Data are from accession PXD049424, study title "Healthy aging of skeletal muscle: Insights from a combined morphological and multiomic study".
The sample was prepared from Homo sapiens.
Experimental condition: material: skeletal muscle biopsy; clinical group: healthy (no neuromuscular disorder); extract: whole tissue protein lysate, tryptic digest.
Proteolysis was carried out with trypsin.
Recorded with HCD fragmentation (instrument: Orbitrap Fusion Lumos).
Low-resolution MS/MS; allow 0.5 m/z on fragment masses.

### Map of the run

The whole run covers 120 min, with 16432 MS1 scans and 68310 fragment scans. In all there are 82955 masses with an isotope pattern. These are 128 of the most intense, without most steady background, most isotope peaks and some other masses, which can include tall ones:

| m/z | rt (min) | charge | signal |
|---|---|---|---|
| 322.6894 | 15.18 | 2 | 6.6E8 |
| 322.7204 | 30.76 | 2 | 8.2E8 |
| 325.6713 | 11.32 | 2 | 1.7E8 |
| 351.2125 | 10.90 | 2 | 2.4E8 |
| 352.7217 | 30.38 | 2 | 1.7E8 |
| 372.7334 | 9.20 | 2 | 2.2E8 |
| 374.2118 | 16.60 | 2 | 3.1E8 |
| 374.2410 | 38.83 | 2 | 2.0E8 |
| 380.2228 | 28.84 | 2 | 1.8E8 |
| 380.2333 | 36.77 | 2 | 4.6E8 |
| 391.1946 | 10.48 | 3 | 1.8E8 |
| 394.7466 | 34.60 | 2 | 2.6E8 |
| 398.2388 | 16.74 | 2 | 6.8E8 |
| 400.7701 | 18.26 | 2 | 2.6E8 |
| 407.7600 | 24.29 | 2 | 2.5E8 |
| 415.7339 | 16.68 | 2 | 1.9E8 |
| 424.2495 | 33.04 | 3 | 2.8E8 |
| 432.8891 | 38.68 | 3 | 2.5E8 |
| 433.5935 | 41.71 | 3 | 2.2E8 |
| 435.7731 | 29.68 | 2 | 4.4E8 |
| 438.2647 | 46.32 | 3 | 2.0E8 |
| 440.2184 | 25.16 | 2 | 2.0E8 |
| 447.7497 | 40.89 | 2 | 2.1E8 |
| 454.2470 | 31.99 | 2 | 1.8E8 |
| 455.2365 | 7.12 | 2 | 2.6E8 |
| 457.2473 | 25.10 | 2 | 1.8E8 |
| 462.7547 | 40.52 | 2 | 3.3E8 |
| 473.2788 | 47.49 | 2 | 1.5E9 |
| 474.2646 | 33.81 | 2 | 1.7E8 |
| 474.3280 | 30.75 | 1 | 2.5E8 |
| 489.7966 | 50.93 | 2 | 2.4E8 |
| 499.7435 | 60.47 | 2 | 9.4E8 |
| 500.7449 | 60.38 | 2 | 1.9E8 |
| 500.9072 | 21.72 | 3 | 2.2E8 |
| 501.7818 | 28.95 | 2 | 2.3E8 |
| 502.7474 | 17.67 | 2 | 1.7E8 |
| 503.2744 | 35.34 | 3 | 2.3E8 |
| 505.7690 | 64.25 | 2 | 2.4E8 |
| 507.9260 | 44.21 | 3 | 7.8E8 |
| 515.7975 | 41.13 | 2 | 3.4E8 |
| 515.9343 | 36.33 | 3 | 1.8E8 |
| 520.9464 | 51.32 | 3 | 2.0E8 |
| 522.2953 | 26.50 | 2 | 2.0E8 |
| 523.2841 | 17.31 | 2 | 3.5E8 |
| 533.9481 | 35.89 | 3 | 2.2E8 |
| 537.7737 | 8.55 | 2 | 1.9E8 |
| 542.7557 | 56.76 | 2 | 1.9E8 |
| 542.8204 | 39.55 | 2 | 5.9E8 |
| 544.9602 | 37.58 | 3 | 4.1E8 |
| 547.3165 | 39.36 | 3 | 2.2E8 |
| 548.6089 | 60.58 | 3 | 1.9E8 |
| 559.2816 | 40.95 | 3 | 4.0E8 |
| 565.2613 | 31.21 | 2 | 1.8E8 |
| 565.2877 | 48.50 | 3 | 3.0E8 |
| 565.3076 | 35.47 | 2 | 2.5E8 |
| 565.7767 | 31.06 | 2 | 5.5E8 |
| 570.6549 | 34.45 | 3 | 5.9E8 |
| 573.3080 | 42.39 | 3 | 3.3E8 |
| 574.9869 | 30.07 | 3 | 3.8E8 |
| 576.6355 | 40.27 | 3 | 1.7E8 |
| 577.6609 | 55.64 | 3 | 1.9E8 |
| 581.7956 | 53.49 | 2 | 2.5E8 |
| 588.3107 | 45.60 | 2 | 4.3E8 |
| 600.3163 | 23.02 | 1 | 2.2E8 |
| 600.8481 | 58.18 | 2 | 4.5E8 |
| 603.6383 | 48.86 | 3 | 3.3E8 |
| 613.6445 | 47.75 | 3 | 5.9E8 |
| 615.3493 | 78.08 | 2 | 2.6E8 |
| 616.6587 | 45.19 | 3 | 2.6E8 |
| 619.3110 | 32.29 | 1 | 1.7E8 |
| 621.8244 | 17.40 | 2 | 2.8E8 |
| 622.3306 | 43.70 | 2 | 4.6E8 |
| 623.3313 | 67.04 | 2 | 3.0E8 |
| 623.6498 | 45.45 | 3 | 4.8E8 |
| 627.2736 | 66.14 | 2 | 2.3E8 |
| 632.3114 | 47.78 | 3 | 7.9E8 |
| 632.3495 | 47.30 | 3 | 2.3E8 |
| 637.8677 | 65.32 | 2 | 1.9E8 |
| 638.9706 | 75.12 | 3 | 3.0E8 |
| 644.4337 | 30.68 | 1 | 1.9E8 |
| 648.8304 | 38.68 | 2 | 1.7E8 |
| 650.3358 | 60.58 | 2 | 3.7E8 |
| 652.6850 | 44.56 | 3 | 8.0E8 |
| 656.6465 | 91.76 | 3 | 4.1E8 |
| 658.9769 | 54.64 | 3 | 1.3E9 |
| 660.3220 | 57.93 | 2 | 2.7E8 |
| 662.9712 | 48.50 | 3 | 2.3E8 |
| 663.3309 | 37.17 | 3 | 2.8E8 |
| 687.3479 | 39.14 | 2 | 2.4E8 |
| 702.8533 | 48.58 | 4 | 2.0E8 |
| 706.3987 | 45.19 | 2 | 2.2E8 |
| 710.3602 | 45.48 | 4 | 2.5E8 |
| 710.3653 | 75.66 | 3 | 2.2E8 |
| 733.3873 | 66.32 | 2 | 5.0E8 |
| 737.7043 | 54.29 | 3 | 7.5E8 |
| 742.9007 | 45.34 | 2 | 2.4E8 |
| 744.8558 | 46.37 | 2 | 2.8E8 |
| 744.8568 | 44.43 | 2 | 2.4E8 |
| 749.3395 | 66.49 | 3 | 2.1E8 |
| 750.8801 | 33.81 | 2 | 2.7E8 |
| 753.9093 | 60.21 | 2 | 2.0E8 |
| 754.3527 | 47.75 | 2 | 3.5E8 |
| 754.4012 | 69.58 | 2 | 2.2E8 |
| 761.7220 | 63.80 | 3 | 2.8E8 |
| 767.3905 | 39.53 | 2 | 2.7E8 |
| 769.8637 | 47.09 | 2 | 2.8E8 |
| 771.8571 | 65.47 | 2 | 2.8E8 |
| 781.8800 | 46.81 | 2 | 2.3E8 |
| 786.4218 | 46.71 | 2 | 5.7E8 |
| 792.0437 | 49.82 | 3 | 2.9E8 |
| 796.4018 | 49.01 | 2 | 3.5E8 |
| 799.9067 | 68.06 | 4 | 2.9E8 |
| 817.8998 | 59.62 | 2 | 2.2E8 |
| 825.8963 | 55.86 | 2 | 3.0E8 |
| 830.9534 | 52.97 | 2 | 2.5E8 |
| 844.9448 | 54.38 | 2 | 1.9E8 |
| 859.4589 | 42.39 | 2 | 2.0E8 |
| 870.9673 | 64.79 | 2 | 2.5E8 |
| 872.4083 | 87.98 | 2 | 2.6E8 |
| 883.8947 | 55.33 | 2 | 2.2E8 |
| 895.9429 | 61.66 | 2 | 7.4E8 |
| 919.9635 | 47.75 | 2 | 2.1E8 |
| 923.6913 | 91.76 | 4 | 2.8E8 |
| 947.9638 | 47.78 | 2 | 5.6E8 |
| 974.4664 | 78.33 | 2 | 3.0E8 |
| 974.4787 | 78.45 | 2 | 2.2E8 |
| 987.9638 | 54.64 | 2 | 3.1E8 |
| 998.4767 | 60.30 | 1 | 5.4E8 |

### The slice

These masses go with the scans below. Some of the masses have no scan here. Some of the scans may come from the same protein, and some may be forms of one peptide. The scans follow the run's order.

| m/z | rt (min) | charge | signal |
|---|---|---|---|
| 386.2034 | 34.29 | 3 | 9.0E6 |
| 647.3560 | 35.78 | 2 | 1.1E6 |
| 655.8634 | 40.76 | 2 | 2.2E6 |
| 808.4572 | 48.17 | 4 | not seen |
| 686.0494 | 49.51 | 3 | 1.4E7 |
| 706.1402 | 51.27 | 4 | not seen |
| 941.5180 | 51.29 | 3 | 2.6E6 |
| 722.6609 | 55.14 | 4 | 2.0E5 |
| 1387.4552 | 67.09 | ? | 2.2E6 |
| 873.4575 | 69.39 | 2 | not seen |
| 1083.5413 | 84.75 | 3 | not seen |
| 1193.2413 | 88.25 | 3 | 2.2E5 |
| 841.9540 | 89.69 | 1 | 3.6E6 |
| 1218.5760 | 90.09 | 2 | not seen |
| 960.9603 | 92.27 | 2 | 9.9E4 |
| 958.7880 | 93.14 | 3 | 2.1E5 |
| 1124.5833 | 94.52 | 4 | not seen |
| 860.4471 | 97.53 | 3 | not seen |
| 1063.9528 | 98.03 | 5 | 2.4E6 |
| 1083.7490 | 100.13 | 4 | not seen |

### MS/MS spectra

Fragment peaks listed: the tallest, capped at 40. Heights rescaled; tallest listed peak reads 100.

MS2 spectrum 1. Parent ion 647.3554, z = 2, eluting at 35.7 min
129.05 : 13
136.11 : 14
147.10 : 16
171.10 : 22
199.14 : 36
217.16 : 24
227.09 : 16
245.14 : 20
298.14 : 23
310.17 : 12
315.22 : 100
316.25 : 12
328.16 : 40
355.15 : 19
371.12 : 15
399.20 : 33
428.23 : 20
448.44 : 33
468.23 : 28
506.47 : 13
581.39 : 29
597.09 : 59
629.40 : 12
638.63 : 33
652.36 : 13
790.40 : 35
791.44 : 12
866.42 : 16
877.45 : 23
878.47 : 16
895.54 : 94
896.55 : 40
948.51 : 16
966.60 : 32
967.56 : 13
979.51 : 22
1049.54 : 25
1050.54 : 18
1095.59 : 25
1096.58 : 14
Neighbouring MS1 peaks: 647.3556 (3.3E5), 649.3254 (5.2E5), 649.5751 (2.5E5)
Assigned peaks: {"147.10": "y1+ +K", "315.22": "y3+ +PA", "428.23": "y4+ +I", "895.54": "y8+", "448.44": "y8++", "966.60": "y9+ +A", "1095.59": "y10+ +E", "597.09": "y11++ +P", "199.14": "b2+ +TP", "328.16": "b3+ +E", "399.20": "b4+ +A", "866.42": "b8+", "979.51": "b9+ +I", "129.05": "y1-H2O+", "298.14": "y3-NH3+", "652.36": "y6-H2O+", "877.45": "y8-H2O+", "948.51": "y9-H2O+", "310.17": "b3-H2O+", "171.10": "a2+", "371.12": "a4+", "468.23": "a5+", "638.63": "precursor-H2O++", "896.55": "y8+ isotope", "967.56": "y9+ isotope", "1096.58": "y10+ isotope"}
Match: TPEAPQEIIPAK
Confidence: confident, 99%
Protein: Isoform 12 of Titin (TTN, Q8WZ42-12)

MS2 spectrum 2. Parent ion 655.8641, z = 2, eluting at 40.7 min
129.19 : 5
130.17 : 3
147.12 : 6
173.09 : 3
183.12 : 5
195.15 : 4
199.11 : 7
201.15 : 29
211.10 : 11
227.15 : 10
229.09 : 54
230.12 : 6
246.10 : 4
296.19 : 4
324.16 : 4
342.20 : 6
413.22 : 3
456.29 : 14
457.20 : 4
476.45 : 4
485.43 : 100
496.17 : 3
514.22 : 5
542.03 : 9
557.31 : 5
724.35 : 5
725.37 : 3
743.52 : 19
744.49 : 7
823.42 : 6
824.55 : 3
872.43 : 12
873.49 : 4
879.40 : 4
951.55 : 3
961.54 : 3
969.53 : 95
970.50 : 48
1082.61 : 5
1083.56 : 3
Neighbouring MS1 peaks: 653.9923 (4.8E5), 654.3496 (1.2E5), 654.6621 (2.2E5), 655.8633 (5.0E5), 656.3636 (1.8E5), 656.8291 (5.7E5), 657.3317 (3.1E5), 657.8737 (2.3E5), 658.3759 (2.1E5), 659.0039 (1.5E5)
Assigned peaks: {"147.12": "y1+ +K", "246.10": "y2+ +V", "456.29": "y4+ +PI", "557.31": "y5+ +T", "743.52": "y7+ +GE", "872.43": "y8+ +E", "969.53": "y9+ +P", "485.43": "y9++", "1082.61": "y10+ +I", "542.03": "y10++", "229.09": "b2+ +EV", "951.55": "y9-H2O+", "211.10": "b2-H2O+", "324.16": "b3-H2O+", "201.15": "a2+", "457.20": "y4+ isotope", "744.49": "y7+ isotope", "873.49": "y8+ isotope", "970.50": "y9+ isotope", "1083.56": "y10+ isotope"}
Match: EVIPEGETPIVK
Confidence: confident, 99%
Protein: Isoform 12 of Titin (TTN, Q8WZ42-12)

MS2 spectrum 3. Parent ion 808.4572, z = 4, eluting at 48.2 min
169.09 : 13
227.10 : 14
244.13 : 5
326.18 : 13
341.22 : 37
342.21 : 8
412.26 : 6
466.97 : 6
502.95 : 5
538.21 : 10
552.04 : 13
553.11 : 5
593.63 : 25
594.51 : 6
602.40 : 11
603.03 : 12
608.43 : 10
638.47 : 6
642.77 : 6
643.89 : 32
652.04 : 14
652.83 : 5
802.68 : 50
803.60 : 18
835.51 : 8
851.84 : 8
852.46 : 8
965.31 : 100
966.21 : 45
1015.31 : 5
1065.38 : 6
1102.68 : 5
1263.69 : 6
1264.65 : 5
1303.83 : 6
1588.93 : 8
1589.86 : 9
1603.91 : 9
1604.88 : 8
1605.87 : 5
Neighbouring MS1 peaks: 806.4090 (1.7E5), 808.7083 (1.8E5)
Assigned peaks: {"244.13": "y2+ +PK", "341.22": "y3+ +P", "412.26": "y4+ +A", "608.43": "y6+ +PV", "1603.91": "y15+", "802.68": "y15++", "852.46": "y16++ +V", "965.31": "y18++ +PE", "643.89": "y18+++", "1065.38": "y20++ +TV", "169.09": "b2+ +AP", "835.51": "b8+", "466.97": "b9++ +P", "1102.68": "b11+ +AV", "552.04": "b11++", "602.40": "b12++ +T", "652.04": "b13++ +V", "227.10": "y2-NH3+", "593.63": "b12-H2O++", "1604.88": "y15+ isotope"}
Match: APIKKPEAPAVTVPEVPQEAAEKEIPVAPPK
Confidence: probable, 90%
Protein: Isoform 12 of Titin (TTN, Q8WZ42-12)

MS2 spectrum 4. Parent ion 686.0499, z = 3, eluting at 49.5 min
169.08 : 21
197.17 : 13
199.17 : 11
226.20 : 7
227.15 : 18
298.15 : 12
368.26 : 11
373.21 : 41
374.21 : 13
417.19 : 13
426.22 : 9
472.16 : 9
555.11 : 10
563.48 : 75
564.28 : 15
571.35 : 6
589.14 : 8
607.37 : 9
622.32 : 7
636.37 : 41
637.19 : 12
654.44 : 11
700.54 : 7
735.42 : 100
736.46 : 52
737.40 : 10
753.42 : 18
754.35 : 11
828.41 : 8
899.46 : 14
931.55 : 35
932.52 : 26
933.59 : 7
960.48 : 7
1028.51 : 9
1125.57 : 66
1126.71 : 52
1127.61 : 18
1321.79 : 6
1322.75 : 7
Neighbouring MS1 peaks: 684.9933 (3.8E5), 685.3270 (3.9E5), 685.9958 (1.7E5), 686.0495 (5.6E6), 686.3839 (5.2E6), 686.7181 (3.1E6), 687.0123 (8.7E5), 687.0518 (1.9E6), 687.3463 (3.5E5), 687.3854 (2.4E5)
Assigned peaks: {"373.21": "y3+ +PEK", "472.16": "y4+ +V", "571.35": "y5+ +V", "700.54": "y6+ +E", "828.41": "y7+ +Q", "899.46": "y8+ +A", "1125.57": "y10+ +PE", "563.48": "y10++", "1321.79": "y12+ +PV", "226.20": "b2+ +KP", "426.22": "b4+ +EA", "636.37": "b6+ +PI", "735.42": "b7+ +V", "368.26": "b7++", "417.19": "b8++ +P", "931.55": "b9+ +V", "1028.51": "y9+ or b10+", "374.21": "y3+ isotope", "637.19": "b6+ isotope", "736.46": "b7+ isotope", "932.52": "b9+ isotope", "1126.71": "y10+ isotope"}
Match: KPEAPIVPVPEAQEVVPEK
Confidence: confident, 99%
Protein: Isoform 12 of Titin (TTN, Q8WZ42-12)

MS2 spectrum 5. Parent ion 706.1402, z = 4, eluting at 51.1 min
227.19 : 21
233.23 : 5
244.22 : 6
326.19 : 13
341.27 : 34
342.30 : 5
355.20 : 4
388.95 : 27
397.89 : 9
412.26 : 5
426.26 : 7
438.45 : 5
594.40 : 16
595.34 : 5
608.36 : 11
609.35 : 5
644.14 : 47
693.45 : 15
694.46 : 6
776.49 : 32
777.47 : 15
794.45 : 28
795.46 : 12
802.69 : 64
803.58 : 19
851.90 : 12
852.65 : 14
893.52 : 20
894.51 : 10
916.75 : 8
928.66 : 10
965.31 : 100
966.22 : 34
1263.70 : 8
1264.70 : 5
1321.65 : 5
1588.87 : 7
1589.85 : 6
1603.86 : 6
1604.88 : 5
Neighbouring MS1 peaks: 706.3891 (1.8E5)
Relative to scan 3, the neutral mass is about 409.27 Da lighter. Recurring here: scan 3's y2+, y3+, y4+, y6+, y15+, y15++, y18++ and y18+++. Shifted by that mass, divided by the ion's charge: that scan's b8+ to 426.26 (b4+ here), b11+ to 693.45 (b7+ here), b12++ to 397.89 (b8++ here).
Assigned peaks: {"244.22": "y2+ +PK", "341.27": "y3+ +P", "412.26": "y4+ +A", "608.36": "y6+ +PV", "1603.86": "y15+", "802.69": "y15++", "851.90": "y16++ +V", "916.75": "y17++ +E", "965.31": "y18++ +P", "644.14": "y18+++", "355.20": "b3+ +KPE", "426.26": "b4+ +A", "594.40": "b6+ +PA", "693.45": "b7+ +V", "794.45": "b8+ +T", "397.89": "b8++", "893.52": "b9+ +V", "227.19": "y2-NH3+", "776.49": "b8-H2O+", "388.95": "b8-H2O++", "595.34": "b6+ isotope", "609.35": "y6+ isotope", "694.46": "b7+ isotope", "795.46": "b8+ isotope", "894.51": "b9+ isotope", "1604.88": "y15+ isotope"}
Match: KPEAPAVTVPEVPQEAAEKEIPVAPPK
Confidence: confident, 99%
Protein: Isoform 12 of Titin (TTN, Q8WZ42-12)

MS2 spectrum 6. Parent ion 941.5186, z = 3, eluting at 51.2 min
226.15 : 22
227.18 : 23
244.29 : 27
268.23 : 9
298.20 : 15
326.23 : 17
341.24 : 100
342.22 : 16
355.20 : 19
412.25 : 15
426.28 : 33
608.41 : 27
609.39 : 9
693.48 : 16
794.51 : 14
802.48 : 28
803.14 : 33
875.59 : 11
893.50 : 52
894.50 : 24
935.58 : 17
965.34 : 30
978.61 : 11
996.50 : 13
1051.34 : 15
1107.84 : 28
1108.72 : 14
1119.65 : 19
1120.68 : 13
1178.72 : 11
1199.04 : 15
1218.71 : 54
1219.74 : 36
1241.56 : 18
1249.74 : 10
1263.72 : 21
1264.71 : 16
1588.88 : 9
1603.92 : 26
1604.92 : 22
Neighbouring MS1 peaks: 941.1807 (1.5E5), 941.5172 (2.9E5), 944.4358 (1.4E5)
Assigned peaks: {"244.29": "y2+ +PK", "341.24": "y3+ +P", "412.25": "y4+ +A", "608.41": "y6+ +PV", "978.61": "y9+ +KEI", "1178.72": "y11+ +AE", "1249.74": "y12+ +A", "1603.92": "y15+ +PQE", "802.48": "y15++", "965.34": "y18++ +PEV", "1199.04": "y23++", "226.15": "b2+ +KP", "355.20": "b3+ +E", "426.28": "b4+ +A", "693.48": "b7+ +PAV", "794.51": "b8+ +T", "893.50": "b9+ +V", "1119.65": "b11+ +PE", "1218.71": "b12+ +V", "1051.34": "b20++", "1107.84": "b21++ +I", "1241.56": "b24++ +PVA", "227.18": "y2-NH3+", "875.59": "b9-H2O+", "935.58": "precursor-H2O+++", "609.39": "y6+ isotope", "894.50": "b9+ isotope", "1120.68": "b11+ isotope", "1219.74": "b12+ isotope", "1604.92": "y15+ isotope"}
Match: KPEAPAVTVPEVPQEAAEKEIPVAPPK isolated at M+1
Confidence: confident, 98%
Protein: Isoform 12 of Titin (TTN, Q8WZ42-12)

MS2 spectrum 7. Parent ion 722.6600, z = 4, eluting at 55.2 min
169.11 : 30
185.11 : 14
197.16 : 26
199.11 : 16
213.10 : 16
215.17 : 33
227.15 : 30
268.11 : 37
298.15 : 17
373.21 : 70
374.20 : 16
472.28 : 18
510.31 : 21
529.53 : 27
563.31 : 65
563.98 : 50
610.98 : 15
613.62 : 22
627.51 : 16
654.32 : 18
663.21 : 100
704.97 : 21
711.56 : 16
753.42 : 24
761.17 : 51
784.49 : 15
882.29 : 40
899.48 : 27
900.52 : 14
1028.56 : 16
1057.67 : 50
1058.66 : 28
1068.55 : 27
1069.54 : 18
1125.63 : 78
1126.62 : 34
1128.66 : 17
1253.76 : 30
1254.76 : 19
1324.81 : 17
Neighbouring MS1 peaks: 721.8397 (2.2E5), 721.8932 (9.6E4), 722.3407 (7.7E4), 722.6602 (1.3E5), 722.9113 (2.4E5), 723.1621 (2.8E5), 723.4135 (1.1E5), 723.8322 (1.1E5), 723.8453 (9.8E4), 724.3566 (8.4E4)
Compared with scan 4, the neutral mass is about 831.48 Da heavier. Shared peaks include scan 4's y3+, y4+, y8+, y10+ and y10++. Moved by the same mass: that scan's b2+ to 1057.67 (b10+ here).
Assigned peaks: {"373.21": "y3+ +PEK", "472.28": "y4+ +V", "899.48": "y8+", "1028.56": "y9+ +E", "1125.63": "y10+ +P", "563.31": "y10++", "761.17": "y21+++", "510.31": "b5+", "1057.67": "b10+", "529.53": "b10++", "882.29": "b17++", "215.17": "a2+", "374.20": "y3+ isotope", "900.52": "y8+ isotope", "1058.66": "b10+ isotope", "1126.62": "y10+ isotope"}
Match: EIPVAPPKKPEAPIVPVPEAQEVVPEK
Confidence: probable, 90%
Protein: Isoform 12 of Titin (TTN, Q8WZ42-12)

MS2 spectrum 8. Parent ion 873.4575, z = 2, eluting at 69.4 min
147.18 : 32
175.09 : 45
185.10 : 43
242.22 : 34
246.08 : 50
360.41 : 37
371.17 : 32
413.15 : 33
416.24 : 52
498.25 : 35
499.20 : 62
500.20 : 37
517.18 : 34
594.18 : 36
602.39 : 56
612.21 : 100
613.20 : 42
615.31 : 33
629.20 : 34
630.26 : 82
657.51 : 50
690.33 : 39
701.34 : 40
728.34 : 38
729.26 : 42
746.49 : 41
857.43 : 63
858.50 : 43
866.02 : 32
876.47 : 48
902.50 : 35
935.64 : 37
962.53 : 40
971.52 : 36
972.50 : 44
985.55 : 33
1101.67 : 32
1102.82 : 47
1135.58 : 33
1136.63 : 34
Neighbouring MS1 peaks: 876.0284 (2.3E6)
Assigned peaks: none
Match: unknown

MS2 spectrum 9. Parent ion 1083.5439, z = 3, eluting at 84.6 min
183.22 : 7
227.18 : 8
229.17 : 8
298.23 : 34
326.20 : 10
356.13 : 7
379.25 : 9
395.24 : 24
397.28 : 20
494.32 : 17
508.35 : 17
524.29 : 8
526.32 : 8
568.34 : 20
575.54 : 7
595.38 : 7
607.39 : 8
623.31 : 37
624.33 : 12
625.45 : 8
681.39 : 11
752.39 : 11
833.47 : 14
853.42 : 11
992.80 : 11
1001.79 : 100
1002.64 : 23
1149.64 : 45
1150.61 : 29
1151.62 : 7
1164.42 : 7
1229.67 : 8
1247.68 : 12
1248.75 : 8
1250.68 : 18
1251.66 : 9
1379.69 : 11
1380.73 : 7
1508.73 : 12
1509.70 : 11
Assigned peaks: {"568.34": "y4+", "681.39": "y5+ +I", "1149.64": "y9+", "575.54": "y9++", "1250.68": "y10+ +T", "1379.69": "y11+ +E", "1508.73": "y12+ +E", "1001.79": "y17++", "1164.42": "y20++ +PEV", "229.17": "b2+ +EV", "1247.68": "b12+", "298.23": "b3-H2O+", "397.28": "b4-H2O+", "494.32": "b5-H2O+", "607.39": "b6-H2O+", "1229.67": "b12-H2O+", "1150.61": "y9+ isotope", "1248.75": "b12+ isotope", "1251.66": "y10+ isotope", "1380.73": "y11+ isotope", "1509.70": "y12+ isotope"}
Match: EVSVPIPAEPEVPPAEVEETPEEIIYEEK
Confidence: probable, 90%
Protein: Isoform 12 of Titin (TTN, Q8WZ42-12)

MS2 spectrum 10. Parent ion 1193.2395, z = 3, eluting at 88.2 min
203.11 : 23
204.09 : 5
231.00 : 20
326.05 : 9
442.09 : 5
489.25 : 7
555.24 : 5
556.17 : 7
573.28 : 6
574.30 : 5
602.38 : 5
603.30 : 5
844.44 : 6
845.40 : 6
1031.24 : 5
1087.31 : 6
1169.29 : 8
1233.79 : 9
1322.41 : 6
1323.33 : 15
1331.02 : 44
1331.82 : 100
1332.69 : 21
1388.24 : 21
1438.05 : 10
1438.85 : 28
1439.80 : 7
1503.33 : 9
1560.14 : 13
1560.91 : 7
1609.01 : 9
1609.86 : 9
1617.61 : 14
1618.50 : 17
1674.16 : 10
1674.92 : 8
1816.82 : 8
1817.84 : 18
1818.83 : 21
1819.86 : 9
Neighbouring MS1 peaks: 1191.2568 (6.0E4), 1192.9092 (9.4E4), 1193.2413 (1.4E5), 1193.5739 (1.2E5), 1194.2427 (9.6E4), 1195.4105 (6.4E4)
Assigned peaks: {"1031.24": "y18++", "1169.29": "y20++ +YL", "1233.79": "y21++ +E", "1331.82": "y23++ +PV", "1388.24": "y24++ +L", "1438.85": "y25++ +T", "1503.33": "y26++ +E", "1560.14": "y27++ +N", "1617.61": "y28++ +D", "1674.16": "y29++ +I", "231.00": "b2+ +VM", "573.28": "b5+ +IDN", "326.05": "b3-H2O+", "555.24": "b5-H2O+", "556.17": "b5-NH3+", "203.11": "a2+", "1609.01": "y28-H2O++ or y13+"}
Match: VMIDNETLPVEYLGGKPLCMNQYYQILSSCR
Confidence: probable, 90%
Protein: Carnitine O-acetyltransferase (CRAT, P43155)

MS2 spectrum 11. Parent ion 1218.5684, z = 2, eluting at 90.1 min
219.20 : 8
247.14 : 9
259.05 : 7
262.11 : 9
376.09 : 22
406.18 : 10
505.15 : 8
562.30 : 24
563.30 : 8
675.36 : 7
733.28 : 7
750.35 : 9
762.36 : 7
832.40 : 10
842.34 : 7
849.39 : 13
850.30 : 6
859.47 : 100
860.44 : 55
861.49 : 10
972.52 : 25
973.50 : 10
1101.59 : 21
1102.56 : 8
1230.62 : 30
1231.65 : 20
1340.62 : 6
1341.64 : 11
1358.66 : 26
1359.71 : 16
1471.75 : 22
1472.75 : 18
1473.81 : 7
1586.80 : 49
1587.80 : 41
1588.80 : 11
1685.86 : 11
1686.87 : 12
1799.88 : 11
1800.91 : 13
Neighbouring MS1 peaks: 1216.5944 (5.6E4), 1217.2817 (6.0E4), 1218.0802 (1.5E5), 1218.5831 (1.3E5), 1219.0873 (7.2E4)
Assigned peaks: {"262.11": "y2+ +SR", "562.30": "y4+ +WN", "675.36": "y5+ +L", "762.36": "y6+ +S", "859.47": "y7+ +P", "972.52": "y8+ +L", "1101.59": "y9+ +E", "1230.62": "y10+ +E", "1358.66": "y11+ +Q", "1471.75": "y12+ +L", "1586.80": "y13+ +D", "1685.86": "y14+ +V", "1799.88": "y15+ +N", "247.14": "b2+ +VF", "505.15": "b4+ +EE", "750.35": "b6+ +MN", "849.39": "b7+ +V", "842.34": "y7-NH3+", "1340.62": "y11-H2O+", "1341.64": "y11-NH3+", "733.28": "b6-NH3+", "832.40": "b7-NH3+", "219.20": "a2+", "376.09": "y3+ or b3+", "563.30": "y4+ isotope", "850.30": "b7+ isotope", "860.44": "y7+ isotope", "973.50": "y8+ isotope", "1102.56": "y9+ isotope", "1231.65": "y10+ isotope", "1359.71": "y11+ isotope", "1472.75": "y12+ isotope", "1587.80": "y13+ isotope", "1686.87": "y14+ isotope", "1800.91": "y15+ isotope"}
Match: VFEEMNVDLQEELPSLWNSR isolated at M+1
Confidence: possible, 60%
Competing matches: VFEEMNVDLQ[Deamidated]EELPSLWNSR, unlikely, 20%; VFEEMN[Deamidated]VDLQEELPSLWNSR, unlikely, 5%; none of these, unlikely, 15%
Protein: Myc box-dependent-interacting protein 1 (BIN1, O00499)

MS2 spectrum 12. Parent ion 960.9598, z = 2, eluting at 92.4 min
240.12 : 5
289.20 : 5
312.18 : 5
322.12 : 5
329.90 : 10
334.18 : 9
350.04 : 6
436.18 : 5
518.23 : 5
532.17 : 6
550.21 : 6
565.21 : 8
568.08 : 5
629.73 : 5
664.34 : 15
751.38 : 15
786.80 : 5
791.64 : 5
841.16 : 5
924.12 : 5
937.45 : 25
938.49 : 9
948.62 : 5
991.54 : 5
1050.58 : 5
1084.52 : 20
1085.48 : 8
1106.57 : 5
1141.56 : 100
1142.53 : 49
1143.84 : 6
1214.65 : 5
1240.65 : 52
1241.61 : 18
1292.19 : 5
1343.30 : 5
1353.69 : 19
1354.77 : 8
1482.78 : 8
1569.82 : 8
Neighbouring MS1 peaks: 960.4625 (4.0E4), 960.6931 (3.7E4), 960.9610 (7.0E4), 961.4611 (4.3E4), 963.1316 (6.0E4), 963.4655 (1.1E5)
Assigned peaks: {"289.20": "y3+ +GGR", "436.18": "y4+ +F", "565.21": "y5+ +E", "664.34": "y6+ +V", "751.38": "y7+ +S", "937.45": "y8+ +W", "1084.52": "y9+ +F", "1141.56": "y10+ +G", "1240.65": "y11+ +V", "1353.69": "y12+ +L", "1482.78": "y13+ +E", "1569.82": "y14+ +S", "334.18": "b3-H2O+", "550.21": "b5-H2O+", "938.49": "y8+ isotope", "1085.48": "y9+ isotope", "1142.53": "y10+ isotope", "1241.61": "y11+ isotope", "1354.77": "y12+ isotope"}
Match: TSYSELVGFWSVEFGGR
Confidence: confident, 99%
Protein: Protein NipSnap homolog 3B (NIPSNAP3B, Q9BS92)

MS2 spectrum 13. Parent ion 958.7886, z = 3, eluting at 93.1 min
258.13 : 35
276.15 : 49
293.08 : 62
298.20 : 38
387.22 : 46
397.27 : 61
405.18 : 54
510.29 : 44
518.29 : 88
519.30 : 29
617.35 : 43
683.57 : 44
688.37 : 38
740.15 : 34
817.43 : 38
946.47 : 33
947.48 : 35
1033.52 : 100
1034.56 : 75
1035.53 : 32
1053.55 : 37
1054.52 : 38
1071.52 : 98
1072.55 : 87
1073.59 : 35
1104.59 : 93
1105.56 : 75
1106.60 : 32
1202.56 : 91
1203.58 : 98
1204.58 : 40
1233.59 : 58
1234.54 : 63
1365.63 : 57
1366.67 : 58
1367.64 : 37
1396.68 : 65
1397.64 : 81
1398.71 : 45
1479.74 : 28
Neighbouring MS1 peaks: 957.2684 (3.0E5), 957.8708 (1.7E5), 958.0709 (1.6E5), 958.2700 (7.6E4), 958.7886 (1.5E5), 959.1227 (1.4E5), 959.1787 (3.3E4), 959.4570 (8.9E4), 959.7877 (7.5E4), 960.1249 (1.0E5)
Assigned peaks: {"276.15": "y2+ +EK", "405.18": "y3+ +E", "518.29": "y4+ +L", "617.35": "y5+ +V", "688.37": "y6+ +A", "817.43": "y7+ +E", "946.47": "y8+ +E", "1033.52": "y9+ +S", "1104.59": "y10+ +A", "1233.59": "y11+ +E", "1396.68": "y12+ +Y", "298.20": "b3+ +SPI", "397.27": "b4+ +V", "510.29": "b5+ +I", "1071.52": "b10+", "1202.56": "b11+ +M", "1365.63": "b12+ +Y", "683.57": "b12++", "740.15": "b13++ +I", "1053.55": "b10-H2O+", "519.30": "y4+ isotope", "1034.56": "y9+ isotope", "1105.56": "y10+ isotope", "1366.67": "b12+ isotope"}
Match: SPIVISEDTEMYIYEASEEAVLEEK
Confidence: confident, 99%
Protein: Isoform 12 of Titin (TTN, Q8WZ42-12)

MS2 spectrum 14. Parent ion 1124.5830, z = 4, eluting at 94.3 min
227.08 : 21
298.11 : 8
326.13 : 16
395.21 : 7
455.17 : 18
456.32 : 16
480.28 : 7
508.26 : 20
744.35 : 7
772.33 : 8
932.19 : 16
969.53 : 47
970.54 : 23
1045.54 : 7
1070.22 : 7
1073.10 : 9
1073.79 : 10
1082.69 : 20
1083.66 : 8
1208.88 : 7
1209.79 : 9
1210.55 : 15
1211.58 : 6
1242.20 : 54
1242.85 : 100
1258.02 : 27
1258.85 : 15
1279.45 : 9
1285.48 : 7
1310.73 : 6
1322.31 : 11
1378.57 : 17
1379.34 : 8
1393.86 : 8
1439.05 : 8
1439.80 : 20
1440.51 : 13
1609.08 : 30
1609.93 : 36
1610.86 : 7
Assigned peaks: {"969.53": "y9+", "1082.69": "y10+ +I", "1310.73": "y12+ +EV", "1045.54": "y18++", "1258.02": "y22++", "1609.08": "y28++", "1073.10": "y28+++", "1242.20": "y33+++", "1393.86": "y37+++", "772.33": "b7+", "744.35": "a7+", "970.54": "y9+ isotope", "1083.66": "y10+ isotope"}
Match: GIFPEVEPPEAIPEIPEHPPTEEFEVFKEVIPEGETPIVK
Confidence: probable, 90%
Protein: Isoform 12 of Titin (TTN, Q8WZ42-12)

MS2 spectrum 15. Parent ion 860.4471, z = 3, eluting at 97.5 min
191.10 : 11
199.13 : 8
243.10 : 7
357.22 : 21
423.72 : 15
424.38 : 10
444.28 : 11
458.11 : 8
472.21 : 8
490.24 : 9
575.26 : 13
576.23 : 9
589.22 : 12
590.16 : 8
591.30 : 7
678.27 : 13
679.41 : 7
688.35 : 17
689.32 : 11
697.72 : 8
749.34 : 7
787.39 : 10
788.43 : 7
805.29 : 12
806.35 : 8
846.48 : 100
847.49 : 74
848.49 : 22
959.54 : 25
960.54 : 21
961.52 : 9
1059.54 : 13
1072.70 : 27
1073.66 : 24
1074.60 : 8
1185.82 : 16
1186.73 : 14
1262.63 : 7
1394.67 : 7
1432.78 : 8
Assigned peaks: {"357.22": "y3+ +PLK", "444.28": "y4+ +S", "749.34": "y7+ +ASF", "846.48": "y8+ +P", "423.72": "y8++", "959.54": "y9+ +I", "1072.70": "y10+ +L", "1185.82": "y11+ +L", "805.29": "b7+", "1394.67": "b12+", "697.72": "b12++", "243.10": "y2-NH3+", "199.13": "b2-H2O+", "575.26": "b5-H2O+", "688.35": "b6-H2O+", "787.39": "b7-H2O+", "1059.54": "b19-H2O++", "678.27": "y6+ or a6+", "1186.73": "y11+ isotope"}
Match: ESVNYLVSQQ[Deamidated]NMLLIPASFSPLK
Confidence: unlikely, 30%
Competing matches: ESVNYLVSQ[Deamidated]QNMLLIPASFSPLK, unlikely, 20%; ESVN[Deamidated]YLVSQQNMLLIPASFSPLK, unlikely, 15%; ESVNYLVSQQN[Deamidated]MLLIPASFSPLK, unlikely, 15%; none of these, unlikely, 20%
Positional isomers that this scan does not fully resolve.
Protein: Protein NipSnap homolog 3B (NIPSNAP3B, Q9BS92), if the peptide is right

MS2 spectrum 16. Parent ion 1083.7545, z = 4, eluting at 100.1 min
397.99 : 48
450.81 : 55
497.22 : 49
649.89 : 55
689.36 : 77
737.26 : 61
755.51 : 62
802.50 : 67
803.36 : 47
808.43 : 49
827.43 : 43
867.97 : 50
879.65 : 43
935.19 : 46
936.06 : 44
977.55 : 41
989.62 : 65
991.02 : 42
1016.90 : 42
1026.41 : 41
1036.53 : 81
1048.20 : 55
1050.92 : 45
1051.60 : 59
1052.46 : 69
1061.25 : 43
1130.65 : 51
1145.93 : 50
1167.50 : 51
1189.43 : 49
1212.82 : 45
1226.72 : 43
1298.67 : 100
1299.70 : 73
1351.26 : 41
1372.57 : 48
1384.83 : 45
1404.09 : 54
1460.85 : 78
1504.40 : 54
Assigned peaks: none
Match: no reliable match

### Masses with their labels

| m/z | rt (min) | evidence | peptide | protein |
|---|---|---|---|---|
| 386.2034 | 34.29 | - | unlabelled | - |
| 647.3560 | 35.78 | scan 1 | TPEAPQEIIPAK | TTN |
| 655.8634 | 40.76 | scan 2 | EVIPEGETPIVK | TTN |
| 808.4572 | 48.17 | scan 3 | APIKKPEAPAVTVPEVPQEAAEKEIPVAPPK | TTN |
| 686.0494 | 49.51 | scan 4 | KPEAPIVPVPEAQEVVPEK | TTN |
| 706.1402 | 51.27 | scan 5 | KPEAPAVTVPEVPQEAAEKEIPVAPPK | TTN |
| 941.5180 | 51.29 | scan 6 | KPEAPAVTVPEVPQEAAEKEIPVAPPK isolated at M+1 | TTN |
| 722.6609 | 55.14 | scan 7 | EIPVAPPKKPEAPIVPVPEAQEVVPEK | TTN |
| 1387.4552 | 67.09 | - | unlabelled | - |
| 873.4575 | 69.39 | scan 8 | unlabelled | - |
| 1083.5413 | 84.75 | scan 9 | EVSVPIPAEPEVPPAEVEETPEEIIYEEK | TTN |
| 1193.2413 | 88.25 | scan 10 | VMIDNETLPVEYLGGKPLCMNQYYQILSSCR | CRAT |
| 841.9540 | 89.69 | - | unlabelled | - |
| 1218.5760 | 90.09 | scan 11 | VFEEMNVDLQEELPSLWNSR isolated at M+1 (modification uncertain) | BIN1 |
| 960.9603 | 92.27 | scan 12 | TSYSELVGFWSVEFGGR | NIPSNAP3B |
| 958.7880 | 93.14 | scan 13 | SPIVISEDTEMYIYEASEEAVLEEK | TTN |
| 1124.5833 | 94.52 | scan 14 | GIFPEVEPPEAIPEIPEHPPTEEFEVFKEVIPEGETPIVK | TTN |
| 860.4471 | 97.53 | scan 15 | ESVNYLVSQQ[Deamidated]NMLLIPASFSPLK (only a guess) | NIPSNAP3B, if the peptide is right |
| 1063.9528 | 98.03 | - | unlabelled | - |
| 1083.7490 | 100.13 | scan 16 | unlabelled | - |

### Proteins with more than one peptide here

- Scans 1, 2, 3, 4, 5, 6, 7, 9, 13 and 14: 9 peptides of Isoform 12 of Titin (TTN, Q8WZ42-12). These scans cover residues 11837-11861, 11911-11950, 12015-12026, 12331-12357, 12559-12589 and 13365-13393 of its 35991 residues.